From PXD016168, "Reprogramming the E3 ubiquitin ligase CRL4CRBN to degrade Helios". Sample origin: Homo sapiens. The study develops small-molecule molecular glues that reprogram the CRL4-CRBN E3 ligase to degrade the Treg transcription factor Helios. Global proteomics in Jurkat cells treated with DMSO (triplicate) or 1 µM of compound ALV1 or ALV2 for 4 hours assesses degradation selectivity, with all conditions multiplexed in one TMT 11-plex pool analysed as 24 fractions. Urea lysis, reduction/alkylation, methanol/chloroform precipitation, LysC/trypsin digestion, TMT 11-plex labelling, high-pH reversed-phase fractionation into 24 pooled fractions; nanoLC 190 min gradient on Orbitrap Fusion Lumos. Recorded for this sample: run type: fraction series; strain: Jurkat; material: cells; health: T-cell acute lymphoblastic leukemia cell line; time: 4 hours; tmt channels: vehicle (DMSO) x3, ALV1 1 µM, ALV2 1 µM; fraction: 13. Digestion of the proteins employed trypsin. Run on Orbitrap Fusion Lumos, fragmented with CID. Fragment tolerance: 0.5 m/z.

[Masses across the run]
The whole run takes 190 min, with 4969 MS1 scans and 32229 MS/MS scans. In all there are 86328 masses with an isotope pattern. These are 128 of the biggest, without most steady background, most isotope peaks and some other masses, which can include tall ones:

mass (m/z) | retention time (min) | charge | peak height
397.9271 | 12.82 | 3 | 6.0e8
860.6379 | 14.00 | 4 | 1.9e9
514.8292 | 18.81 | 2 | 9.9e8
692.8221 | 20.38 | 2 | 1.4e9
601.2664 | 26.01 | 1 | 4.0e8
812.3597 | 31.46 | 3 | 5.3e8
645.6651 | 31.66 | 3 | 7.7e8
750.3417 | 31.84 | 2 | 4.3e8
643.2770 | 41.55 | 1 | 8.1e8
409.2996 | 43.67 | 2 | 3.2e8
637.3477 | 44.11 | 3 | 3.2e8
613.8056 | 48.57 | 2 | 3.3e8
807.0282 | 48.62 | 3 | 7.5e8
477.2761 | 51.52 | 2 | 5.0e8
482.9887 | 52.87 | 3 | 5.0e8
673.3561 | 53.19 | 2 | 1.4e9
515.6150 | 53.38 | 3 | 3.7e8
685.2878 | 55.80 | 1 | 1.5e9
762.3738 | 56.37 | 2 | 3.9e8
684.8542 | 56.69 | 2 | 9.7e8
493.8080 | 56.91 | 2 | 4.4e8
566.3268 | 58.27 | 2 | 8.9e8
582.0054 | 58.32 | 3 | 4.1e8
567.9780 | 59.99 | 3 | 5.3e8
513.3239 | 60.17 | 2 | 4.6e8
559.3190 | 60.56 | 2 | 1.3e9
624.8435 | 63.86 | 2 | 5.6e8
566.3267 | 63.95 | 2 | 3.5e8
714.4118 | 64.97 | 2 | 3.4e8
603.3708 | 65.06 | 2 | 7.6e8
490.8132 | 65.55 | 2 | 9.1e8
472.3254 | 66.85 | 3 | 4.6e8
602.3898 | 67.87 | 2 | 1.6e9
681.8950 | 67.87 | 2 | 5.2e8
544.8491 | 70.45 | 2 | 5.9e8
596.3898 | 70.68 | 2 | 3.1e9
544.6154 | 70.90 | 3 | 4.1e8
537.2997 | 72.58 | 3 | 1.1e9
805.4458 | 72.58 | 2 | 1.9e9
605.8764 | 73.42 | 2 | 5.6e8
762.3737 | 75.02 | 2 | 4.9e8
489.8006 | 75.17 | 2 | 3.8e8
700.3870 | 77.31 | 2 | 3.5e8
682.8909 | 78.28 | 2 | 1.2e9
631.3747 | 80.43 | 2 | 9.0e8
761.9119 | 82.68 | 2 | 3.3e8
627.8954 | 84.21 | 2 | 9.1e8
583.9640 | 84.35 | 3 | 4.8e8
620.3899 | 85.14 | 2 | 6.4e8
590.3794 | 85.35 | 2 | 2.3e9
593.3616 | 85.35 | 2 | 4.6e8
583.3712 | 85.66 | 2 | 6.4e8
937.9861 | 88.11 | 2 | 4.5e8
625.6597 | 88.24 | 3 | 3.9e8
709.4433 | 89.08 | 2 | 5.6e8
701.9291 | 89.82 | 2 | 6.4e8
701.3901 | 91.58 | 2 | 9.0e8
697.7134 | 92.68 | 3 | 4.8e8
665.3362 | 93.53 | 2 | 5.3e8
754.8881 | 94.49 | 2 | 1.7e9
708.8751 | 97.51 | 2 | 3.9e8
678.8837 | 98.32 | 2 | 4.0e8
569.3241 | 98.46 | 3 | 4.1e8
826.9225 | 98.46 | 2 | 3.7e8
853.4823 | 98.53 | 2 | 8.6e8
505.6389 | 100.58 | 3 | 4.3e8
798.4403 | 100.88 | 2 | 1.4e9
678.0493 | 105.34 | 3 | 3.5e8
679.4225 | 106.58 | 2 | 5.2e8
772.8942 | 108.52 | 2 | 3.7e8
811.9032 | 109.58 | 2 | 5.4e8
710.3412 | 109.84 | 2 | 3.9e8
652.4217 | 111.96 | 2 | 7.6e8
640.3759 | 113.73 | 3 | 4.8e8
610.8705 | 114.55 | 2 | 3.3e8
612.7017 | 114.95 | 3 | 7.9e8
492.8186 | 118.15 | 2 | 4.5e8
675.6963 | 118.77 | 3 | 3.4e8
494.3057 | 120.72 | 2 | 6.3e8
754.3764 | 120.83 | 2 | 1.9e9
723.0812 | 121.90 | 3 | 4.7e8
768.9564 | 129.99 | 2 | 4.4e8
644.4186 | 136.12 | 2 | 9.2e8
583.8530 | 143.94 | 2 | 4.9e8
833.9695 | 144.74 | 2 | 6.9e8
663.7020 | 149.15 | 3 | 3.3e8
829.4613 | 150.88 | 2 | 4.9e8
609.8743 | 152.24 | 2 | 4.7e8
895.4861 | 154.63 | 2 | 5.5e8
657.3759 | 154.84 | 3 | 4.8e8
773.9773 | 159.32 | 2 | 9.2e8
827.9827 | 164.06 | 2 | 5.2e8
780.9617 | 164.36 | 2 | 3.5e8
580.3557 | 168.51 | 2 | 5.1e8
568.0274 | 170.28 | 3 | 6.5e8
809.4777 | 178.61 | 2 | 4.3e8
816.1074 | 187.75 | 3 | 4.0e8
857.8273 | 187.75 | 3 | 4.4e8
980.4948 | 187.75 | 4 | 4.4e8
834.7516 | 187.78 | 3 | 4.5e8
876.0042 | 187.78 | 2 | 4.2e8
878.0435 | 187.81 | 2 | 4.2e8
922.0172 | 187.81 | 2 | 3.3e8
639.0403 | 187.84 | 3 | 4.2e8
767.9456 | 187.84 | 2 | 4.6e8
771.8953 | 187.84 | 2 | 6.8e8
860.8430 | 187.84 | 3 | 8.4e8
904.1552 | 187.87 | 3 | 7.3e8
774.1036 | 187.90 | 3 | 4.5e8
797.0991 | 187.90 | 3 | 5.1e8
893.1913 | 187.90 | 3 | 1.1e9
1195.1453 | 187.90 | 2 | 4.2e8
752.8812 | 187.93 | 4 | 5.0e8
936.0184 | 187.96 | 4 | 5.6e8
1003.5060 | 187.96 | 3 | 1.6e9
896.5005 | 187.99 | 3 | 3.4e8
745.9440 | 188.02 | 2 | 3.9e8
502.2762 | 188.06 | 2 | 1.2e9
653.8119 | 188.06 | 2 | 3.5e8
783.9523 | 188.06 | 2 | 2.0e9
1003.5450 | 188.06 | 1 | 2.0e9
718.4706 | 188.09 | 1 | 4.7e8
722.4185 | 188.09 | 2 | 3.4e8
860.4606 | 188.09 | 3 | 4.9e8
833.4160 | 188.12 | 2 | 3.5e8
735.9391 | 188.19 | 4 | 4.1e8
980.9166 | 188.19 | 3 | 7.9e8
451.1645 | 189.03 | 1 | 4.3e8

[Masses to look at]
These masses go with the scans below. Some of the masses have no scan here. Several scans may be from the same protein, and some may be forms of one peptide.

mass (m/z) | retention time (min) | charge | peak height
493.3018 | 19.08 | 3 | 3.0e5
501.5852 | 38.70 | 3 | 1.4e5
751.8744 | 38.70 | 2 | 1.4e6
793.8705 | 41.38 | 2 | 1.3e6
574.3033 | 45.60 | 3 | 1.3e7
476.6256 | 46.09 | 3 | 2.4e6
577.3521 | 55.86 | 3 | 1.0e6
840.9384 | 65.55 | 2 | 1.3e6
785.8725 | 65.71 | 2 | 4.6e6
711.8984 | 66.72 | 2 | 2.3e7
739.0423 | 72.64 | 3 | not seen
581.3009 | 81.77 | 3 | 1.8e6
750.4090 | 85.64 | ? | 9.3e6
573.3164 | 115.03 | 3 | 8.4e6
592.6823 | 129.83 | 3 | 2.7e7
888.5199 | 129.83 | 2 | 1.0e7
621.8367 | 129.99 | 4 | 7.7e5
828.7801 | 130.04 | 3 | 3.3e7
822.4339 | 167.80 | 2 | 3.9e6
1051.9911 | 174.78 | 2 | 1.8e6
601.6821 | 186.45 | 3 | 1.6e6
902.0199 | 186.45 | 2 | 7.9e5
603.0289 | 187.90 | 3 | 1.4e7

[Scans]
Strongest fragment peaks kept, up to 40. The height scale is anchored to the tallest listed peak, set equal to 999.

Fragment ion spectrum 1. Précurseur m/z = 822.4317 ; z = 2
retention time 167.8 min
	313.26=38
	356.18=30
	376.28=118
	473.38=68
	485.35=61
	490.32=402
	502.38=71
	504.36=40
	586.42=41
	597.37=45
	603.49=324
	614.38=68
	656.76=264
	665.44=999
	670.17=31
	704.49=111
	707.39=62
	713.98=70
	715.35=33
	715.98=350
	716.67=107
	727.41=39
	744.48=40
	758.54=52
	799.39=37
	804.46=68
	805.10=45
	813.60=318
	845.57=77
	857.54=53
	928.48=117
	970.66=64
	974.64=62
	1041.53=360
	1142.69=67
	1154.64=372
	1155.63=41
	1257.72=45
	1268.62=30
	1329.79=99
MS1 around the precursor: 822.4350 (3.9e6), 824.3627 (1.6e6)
Interpretation: [TMT6plex]-QMLQDEM[Oxidation]FK[TMT6plex] (90%)
Explained peaks:
376.28 → y1
799.39 → y4
813.60 → precursor-H2O 2+
845.57 → b5
974.64 → b6

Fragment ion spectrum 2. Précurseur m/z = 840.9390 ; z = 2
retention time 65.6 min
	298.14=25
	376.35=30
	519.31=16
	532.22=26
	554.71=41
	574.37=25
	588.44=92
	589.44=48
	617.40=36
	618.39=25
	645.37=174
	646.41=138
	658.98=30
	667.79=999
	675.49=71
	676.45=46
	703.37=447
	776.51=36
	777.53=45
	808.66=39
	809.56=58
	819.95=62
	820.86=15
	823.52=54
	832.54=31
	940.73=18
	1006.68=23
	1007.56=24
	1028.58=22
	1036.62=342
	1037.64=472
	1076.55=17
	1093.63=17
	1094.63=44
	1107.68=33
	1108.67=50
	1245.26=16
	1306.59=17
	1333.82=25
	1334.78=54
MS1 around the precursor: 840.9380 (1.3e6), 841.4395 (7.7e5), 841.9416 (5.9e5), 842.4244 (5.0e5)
Interpretation: IYAPEAPYTSPDK[TMT6plex] (99%)
Explained peaks:
376.35 → y1
574.37 → b5
588.44 → y3
617.40 → a6
645.37 → b6
667.79 → y10 2+
675.49 → y4
776.51 → y5
1006.68 → b9
1036.62 → y7
1093.63 → b10
1107.68 → y8
1333.82 → y10

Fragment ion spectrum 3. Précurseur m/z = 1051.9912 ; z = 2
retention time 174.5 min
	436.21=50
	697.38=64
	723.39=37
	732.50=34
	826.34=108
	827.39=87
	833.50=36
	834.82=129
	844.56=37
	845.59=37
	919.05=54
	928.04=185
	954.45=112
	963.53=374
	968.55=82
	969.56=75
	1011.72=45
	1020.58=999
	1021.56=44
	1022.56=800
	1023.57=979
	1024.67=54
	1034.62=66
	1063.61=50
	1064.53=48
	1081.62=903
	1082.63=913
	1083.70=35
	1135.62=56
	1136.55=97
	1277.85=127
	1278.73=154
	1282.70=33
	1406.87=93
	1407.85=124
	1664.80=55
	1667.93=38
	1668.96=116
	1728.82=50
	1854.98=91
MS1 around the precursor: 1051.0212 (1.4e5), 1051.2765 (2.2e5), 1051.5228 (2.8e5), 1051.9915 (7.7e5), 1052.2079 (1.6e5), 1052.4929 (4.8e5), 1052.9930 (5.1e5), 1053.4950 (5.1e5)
Interpretation: [TMT6plex]-SGM[Oxidation]TTGSTLPVEGGFWAC[Carbamidomethyl] (90%)
Explained peaks:
436.21 → y3
697.38 → y6
723.39 → b5
826.34 → y7
968.55 → b8
1022.56 → y9
1063.61 → b9-H2O
1081.62 → b9
1135.62 → y10
1277.85 → b11
1406.87 → b12
1667.93 → b15

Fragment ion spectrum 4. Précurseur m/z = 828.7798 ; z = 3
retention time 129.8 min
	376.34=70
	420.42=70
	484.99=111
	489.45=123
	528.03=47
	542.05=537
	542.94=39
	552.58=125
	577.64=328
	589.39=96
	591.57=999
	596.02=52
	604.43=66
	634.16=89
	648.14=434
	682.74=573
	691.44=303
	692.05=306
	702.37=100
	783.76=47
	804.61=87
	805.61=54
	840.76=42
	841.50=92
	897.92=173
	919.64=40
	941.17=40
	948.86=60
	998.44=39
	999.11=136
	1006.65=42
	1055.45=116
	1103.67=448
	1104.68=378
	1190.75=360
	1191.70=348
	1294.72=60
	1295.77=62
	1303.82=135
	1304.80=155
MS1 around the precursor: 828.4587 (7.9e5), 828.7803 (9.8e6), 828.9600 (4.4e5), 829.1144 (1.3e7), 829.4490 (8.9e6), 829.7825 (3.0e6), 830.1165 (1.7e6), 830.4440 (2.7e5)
Interpretation: [TMT6plex]-TEEIHENVISPSDLSDIK[TMT6plex] (99%)
Explained peaks:
376.34 → y1
420.42 → b5 2+
484.99 → b6 2+
489.45 → y2
542.05 → b7 2+
552.58 → y8 2+
589.39 → b3
591.57 → b8 2+
596.02 → y9 2+
604.43 → y3
648.14 → b9 2+
691.44 → y4 or b10 2+
702.37 → b4
783.76 → b12 2+
804.61 → y5
805.61 → y5 isotope
897.92 → b14 2+
919.64 → y6
941.17 → b15 2+
948.86 → y15 2+
998.44 → b16 2+
1006.65 → y7
1055.45 → b17 2+
1103.67 → y8
1104.68 → y8 isotope
1190.75 → y9
1294.72 → b9
1303.82 → y10

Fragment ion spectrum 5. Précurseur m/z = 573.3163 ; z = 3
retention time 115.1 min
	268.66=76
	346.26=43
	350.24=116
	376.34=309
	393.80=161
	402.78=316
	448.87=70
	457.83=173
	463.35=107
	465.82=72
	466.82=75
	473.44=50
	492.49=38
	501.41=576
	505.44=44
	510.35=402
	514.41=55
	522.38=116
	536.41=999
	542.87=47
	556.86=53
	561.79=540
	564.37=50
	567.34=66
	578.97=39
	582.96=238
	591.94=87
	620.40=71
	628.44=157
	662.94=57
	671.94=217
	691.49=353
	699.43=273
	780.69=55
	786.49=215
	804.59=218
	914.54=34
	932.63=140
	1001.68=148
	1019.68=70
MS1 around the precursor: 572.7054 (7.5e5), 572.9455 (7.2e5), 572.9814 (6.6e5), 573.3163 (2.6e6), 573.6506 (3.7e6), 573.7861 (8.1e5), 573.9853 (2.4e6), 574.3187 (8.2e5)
Interpretation: [TMT6plex]-NYLALQSYC[Carbamidomethyl]K[TMT6plex] (99%)
Explained peaks:
268.66 → y2 2+
350.24 → y3 2+
376.34 → y1
393.80 → y4 2+ or b5-H2O 2+
402.78 → b5 2+
448.87 → y5-H2O 2+
457.83 → y5 2+ or b6-H2O 2+
466.82 → b6 2+
501.41 → b7-H2O 2+
505.44 → y6-H2O 2+
510.35 → b7 2+
514.41 → y6 2+
536.41 → y2
582.96 → b8-H2O 2+
591.94 → b8 2+
620.40 → b3
662.94 → b9-H2O 2+
671.94 → b9 2+
691.49 → b4
699.43 → y3
786.49 → y4
804.59 → b5
914.54 → y5
932.63 → b6
1001.68 → b7-H2O
1019.68 → b7

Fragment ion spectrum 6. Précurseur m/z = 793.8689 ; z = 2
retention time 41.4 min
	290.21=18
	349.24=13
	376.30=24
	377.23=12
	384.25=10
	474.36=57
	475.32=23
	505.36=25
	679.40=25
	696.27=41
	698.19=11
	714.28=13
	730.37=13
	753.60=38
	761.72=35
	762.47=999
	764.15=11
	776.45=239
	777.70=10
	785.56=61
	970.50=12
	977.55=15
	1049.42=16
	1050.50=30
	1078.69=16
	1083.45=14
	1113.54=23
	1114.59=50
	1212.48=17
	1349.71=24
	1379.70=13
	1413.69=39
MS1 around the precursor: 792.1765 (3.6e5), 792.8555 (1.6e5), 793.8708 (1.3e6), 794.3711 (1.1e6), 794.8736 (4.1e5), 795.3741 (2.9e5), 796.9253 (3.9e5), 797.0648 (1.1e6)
Interpretation: [TMT6plex]-FM[Oxidation]GNSSEDALDR (90%)
Explained peaks:
290.21 → y2
474.36 → y4
475.32 → y4 isotope
1113.54 → b8

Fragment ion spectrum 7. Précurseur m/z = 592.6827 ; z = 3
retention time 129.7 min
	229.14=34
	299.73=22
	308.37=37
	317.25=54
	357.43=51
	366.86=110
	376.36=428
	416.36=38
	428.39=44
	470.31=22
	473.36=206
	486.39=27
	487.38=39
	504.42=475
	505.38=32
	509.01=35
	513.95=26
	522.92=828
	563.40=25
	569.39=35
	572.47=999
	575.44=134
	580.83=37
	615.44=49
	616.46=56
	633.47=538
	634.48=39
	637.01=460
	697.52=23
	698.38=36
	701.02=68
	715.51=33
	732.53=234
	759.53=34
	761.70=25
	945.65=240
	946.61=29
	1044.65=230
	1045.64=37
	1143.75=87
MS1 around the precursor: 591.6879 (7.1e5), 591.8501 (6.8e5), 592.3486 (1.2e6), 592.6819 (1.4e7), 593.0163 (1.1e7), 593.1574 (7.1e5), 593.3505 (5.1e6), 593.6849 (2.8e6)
Interpretation: [TMT6plex]-VVFPSGEVVEQK[TMT6plex] (99%)
Explained peaks:
317.25 → y3 2+
366.86 → y4 2+
376.36 → y1
416.36 → y5 2+
428.39 → b2
473.36 → b7 2+
486.39 → y2-H2O
487.38 → y2-NH3
504.42 → y2
505.38 → y2 isotope
513.95 → b8-H2O 2+
522.92 → b8 2+
563.40 → b9-H2O 2+
572.47 → b9 2+
575.44 → b3
615.44 → y3-H2O
616.46 → y3-NH3
633.47 → y3
634.48 → y3 isotope
637.01 → b10 2+
701.02 → b11 2+
732.53 → y4
759.53 → b5
945.65 → b7
946.61 → b7 isotope
1044.65 → b8
1045.64 → b8 isotope
1143.75 → b9

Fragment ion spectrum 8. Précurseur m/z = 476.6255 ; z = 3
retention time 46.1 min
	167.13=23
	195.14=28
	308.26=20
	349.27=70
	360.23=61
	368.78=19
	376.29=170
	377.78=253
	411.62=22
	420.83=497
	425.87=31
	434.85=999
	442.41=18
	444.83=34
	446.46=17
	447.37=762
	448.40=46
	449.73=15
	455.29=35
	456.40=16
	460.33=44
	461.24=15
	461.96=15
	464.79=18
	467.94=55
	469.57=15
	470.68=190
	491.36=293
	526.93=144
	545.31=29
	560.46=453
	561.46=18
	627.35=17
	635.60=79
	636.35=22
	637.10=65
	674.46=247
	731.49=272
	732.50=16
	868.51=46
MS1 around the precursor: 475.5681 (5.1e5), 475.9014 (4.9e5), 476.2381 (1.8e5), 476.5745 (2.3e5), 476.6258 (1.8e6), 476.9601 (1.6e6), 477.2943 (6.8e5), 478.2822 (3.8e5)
Interpretation: [TMT6plex]-TTLEGHLAK[TMT6plex] (99%)
Explained peaks:
349.27 → y4 2+
376.29 → y1
377.78 → y5 2+
425.87 → b6-H2O 2+
434.85 → b6 2+
447.37 → y2
448.40 → y2 isotope
470.68 → precursor-H2O 3+
491.36 → b7 2+
526.93 → b8 2+
545.31 → b3
560.46 → y3
561.46 → y3 isotope
674.46 → b4
731.49 → b5
732.50 → b5 isotope
868.51 → b6

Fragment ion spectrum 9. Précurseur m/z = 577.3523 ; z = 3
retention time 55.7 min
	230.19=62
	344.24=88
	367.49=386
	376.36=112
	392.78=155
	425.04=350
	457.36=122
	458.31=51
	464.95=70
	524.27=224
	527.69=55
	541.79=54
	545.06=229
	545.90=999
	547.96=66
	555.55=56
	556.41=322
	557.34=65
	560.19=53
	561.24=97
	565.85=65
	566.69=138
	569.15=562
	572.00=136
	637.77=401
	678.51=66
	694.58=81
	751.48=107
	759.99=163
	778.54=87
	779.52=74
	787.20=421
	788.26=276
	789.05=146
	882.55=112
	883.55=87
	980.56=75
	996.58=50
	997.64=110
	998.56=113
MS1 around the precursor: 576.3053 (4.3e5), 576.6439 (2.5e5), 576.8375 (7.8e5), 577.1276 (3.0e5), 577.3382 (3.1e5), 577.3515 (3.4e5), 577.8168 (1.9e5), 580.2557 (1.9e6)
Interpretation: [TMT6plex]-NIPNVDDK[TMT6plex]K[TMT6plex] (95%)
Explained peaks:
344.24 → b1
367.49 → y2 2+
376.36 → y1
425.04 → y3 2+
457.36 → b2
458.31 → b2 isotope
637.77 → y7 2+
882.55 → b6
980.56 → b7-NH3
997.64 → b7

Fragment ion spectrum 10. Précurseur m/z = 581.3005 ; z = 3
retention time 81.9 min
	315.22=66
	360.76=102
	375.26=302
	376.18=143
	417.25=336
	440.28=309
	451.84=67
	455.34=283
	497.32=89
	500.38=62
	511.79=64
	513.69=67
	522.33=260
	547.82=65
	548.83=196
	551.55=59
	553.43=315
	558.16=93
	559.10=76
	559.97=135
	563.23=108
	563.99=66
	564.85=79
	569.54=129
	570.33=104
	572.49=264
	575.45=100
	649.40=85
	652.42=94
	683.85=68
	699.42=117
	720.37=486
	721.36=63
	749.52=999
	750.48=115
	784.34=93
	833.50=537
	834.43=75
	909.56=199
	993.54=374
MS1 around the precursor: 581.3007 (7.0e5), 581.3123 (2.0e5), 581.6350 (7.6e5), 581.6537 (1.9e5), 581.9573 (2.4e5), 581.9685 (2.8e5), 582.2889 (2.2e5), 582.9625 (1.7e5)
Interpretation: [TMT6plex]-C[Carbamidomethyl]VC[Carbamidomethyl]ALC[Carbamidomethyl]PVLGAHR (99%)
Explained peaks:
360.76 → b4 2+
375.26 → y7 2+
417.25 → b5 2+
440.28 → y4
451.84 → y12 3+
455.34 → y8 2+
497.32 → b6 2+
511.79 → y9 2+
553.43 → y5
575.45 → precursor-H2O 3+
649.40 → b3
652.42 → y6
720.37 → b4
721.36 → b4 isotope
749.52 → y7
750.48 → y7 isotope
784.34 → b12 2+
833.50 → b5
834.43 → b5 isotope
909.56 → y8
993.54 → b6

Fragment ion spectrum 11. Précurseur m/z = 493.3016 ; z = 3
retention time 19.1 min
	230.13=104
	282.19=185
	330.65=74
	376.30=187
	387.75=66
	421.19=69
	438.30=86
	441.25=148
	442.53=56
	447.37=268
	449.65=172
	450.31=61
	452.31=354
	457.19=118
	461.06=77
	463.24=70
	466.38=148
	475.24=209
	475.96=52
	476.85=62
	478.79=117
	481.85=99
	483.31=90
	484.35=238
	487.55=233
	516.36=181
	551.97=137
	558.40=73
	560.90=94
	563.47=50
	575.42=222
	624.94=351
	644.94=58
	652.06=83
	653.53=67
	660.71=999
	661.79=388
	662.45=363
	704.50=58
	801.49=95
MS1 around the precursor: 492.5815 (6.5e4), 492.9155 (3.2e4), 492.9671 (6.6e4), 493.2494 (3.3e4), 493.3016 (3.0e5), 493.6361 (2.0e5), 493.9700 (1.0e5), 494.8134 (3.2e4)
Interpretation: [TMT6plex]-PRPPPEQAK[TMT6plex] (99%)
Explained peaks:
376.30 → y1
387.75 → b5 2+
447.37 → y2
449.65 → y6 2+
452.31 → b6 2+
466.38 → b2-NH3
483.31 → b2
487.55 → precursor-H2O 3+
516.36 → b7 2+
551.97 → b8 2+
558.40 → y3-NH3
563.47 → b3-NH3
575.42 → y3
704.50 → y4
801.49 → y5

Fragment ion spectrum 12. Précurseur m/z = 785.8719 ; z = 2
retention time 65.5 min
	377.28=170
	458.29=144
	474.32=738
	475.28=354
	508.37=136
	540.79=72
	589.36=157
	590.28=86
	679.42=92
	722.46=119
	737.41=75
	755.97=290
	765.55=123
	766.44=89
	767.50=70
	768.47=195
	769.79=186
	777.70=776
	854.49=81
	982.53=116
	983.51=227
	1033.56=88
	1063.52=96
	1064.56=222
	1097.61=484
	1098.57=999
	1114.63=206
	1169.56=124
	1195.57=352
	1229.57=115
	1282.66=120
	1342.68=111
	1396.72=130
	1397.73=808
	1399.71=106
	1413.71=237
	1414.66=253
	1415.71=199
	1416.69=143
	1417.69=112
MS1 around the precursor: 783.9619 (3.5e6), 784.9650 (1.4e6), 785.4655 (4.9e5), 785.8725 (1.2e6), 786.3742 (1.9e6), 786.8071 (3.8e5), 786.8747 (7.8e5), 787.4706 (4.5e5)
Interpretation: [TMT6plex]-FMGNSSEDALDR (99%)
Explained peaks:
377.28 → b1
474.32 → y4
508.37 → b2
589.36 → y5
679.42 → b4
766.44 → b5
982.53 → b7
1063.52 → y10
1097.61 → b8
1396.72 → b11

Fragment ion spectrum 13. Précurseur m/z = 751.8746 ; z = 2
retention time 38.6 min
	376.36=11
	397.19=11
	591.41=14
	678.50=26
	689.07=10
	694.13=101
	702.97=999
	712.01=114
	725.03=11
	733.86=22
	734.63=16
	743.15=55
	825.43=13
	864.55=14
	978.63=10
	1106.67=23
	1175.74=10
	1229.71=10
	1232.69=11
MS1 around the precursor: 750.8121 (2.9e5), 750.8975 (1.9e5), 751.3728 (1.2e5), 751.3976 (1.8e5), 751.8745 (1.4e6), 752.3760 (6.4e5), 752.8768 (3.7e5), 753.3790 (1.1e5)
Interpretation: [TMT6plex]-S[Phospho]QNWSSQK[TMT6plex] (95%)
Explained peaks:
376.36 → y1
591.41 → y3
678.50 → y4
702.97 → precursor-H3PO4 2+
743.15 → precursor-H2O 2+
825.43 → b4
1106.67 → y7

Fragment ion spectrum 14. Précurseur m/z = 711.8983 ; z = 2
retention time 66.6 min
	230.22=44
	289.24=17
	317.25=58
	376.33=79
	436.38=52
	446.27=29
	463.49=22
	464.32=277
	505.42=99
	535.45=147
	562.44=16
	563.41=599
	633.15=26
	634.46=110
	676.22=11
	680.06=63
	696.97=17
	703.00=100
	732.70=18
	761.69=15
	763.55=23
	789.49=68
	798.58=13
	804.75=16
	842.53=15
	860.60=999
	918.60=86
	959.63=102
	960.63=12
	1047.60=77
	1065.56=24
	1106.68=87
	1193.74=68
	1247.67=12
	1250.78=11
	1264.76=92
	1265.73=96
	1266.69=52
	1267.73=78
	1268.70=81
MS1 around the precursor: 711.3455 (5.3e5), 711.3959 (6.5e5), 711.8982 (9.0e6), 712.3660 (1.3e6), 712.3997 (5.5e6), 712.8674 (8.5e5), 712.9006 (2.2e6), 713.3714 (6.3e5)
Interpretation: [TMT6plex]-SFVPEEEK[TMT6plex] (99%)
Explained peaks:
289.24 → a1
317.25 → b1
376.33 → y1
436.38 → a2
446.27 → b2-H2O
464.32 → b2
505.42 → y2
535.45 → a3
563.41 → b3
634.46 → y3
703.00 → precursor-H2O 2+
763.55 → y4
789.49 → b5
842.53 → y5-H2O
860.60 → y5
918.60 → b6
959.63 → y6
960.63 → y6 isotope
1047.60 → b7
1106.68 → y7

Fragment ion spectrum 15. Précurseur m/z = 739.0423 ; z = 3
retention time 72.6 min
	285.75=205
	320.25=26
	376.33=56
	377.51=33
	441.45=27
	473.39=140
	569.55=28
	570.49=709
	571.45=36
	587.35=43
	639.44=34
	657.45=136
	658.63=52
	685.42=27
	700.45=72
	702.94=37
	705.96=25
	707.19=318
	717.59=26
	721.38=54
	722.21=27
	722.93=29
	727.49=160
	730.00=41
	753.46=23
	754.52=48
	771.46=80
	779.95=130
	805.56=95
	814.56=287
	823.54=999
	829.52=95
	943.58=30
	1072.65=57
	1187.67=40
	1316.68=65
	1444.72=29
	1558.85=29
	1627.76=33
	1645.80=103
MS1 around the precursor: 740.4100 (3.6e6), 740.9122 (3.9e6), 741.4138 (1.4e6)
Interpretation: [TMT6plex]-EDILENEDEQNSPPK[TMT6plex] (99%)
Explained peaks:
285.75 → y3 2+
376.33 → y1
473.39 → y2
570.49 → y3
571.45 → y3 isotope
587.35 → b3
639.44 → y4-H2O
657.45 → y4
658.63 → y4 isotope
700.45 → b4
722.93 → b10 2+
753.46 → y5-H2O
754.52 → y5-NH3
771.46 → y5
779.95 → b11 2+
814.56 → b12-H2O 2+
823.54 → b12 2+
829.52 → b5
943.58 → b6
1072.65 → b7
1187.67 → b8
1316.68 → b9
1444.72 → b10
1558.85 → b11
1627.76 → b12-H2O
1645.80 → b12

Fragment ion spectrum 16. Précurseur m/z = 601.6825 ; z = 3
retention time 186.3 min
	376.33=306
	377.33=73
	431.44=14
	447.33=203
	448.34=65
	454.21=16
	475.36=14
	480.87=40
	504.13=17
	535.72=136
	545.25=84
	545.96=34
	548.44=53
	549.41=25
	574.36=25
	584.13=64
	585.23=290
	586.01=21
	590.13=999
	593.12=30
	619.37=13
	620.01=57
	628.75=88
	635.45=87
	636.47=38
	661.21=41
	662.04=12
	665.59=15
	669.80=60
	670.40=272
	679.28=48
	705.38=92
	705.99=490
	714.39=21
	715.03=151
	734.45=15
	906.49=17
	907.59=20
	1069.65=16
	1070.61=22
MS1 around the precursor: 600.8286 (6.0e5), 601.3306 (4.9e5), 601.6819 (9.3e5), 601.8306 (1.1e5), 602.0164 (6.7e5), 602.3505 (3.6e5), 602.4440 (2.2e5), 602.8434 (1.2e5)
Interpretation: [TMT6plex]-FSLDTLYVSTAK[TMT6plex] (99%)
Explained peaks:
376.33 → y1
377.33 → b1
447.33 → y2
448.34 → y2 isotope
535.72 → b7 2+
548.44 → y3
585.23 → b8 2+
628.75 → b9 2+
635.45 → y4
636.47 → y4 isotope
670.40 → y10 2+
906.49 → b6
1069.65 → b7

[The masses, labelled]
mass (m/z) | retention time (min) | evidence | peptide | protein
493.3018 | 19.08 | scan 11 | [TMT6plex]-PRPPPEQAK[TMT6plex] | HELZ
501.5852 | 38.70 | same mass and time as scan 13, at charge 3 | [TMT6plex]-S[Phospho]QNWSSQK[TMT6plex] | PHF14
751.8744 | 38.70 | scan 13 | [TMT6plex]-S[Phospho]QNWSSQK[TMT6plex] | PHF14
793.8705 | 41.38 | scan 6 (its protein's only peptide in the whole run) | [TMT6plex]-FM[Oxidation]GNSSEDALDR | SLC9A6 (rests on one peptide)
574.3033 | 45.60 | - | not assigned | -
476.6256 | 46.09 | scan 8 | [TMT6plex]-TTLEGHLAK[TMT6plex] | KIFC1
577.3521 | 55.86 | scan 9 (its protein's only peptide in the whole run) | [TMT6plex]-NIPNVDDK[TMT6plex]K[TMT6plex] | MNT (rests on one peptide)
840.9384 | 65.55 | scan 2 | IYAPEAPYTSPDK[TMT6plex] | PDS5B
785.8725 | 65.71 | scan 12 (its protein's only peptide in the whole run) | [TMT6plex]-FMGNSSEDALDR | SLC9A6 (rests on one peptide)
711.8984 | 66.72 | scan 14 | [TMT6plex]-SFVPEEEK[TMT6plex] | PHF14
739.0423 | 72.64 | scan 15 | [TMT6plex]-EDILENEDEQNSPPK[TMT6plex] | PDS5B
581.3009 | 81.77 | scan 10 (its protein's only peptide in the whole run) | [TMT6plex]-C[Carbamidomethyl]VC[Carbamidomethyl]ALC[Carbamidomethyl]PVLGAHR | TRIM14 (rests on one peptide)
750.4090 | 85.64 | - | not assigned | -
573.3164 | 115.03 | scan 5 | [TMT6plex]-NYLALQSYC[Carbamidomethyl]K[TMT6plex] | PHF14
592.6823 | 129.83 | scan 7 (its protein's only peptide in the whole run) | [TMT6plex]-VVFPSGEVVEQK[TMT6plex] | MRM3 (rests on one peptide)
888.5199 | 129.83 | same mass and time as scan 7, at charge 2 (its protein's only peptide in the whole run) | [TMT6plex]-VVFPSGEVVEQK[TMT6plex] | MRM3 (rests on one peptide)
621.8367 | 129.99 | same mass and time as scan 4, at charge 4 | [TMT6plex]-TEEIHENVISPSDLSDIK[TMT6plex] | LRPAP1
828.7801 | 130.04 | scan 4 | [TMT6plex]-TEEIHENVISPSDLSDIK[TMT6plex] | LRPAP1
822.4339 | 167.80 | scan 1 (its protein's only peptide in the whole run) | [TMT6plex]-QMLQDEM[Oxidation]FK[TMT6plex] | CPLANE1 (rests on one peptide)
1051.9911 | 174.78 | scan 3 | [TMT6plex]-SGM[Oxidation]TTGSTLPVEGGFWAC[Carbamidomethyl] | DCXR
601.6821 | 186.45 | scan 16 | [TMT6plex]-FSLDTLYVSTAK[TMT6plex] | KNTC1
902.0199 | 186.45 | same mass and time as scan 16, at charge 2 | [TMT6plex]-FSLDTLYVSTAK[TMT6plex] | KNTC1
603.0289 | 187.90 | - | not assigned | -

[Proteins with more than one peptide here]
- Scans 2 and 15: 2 peptides of Sister chromatid cohesion protein PDS5 homolog B (PDS5B, Q9NTI5). These scans cover residues 90-102 and 1272-1286 of its 1447 residues.
- Scans 5, 13 and 14: 3 peptides of PHD finger protein 14 (PHF14, O94880). These scans cover residues 308-315, 510-519 and 835-842 of its 948 residues.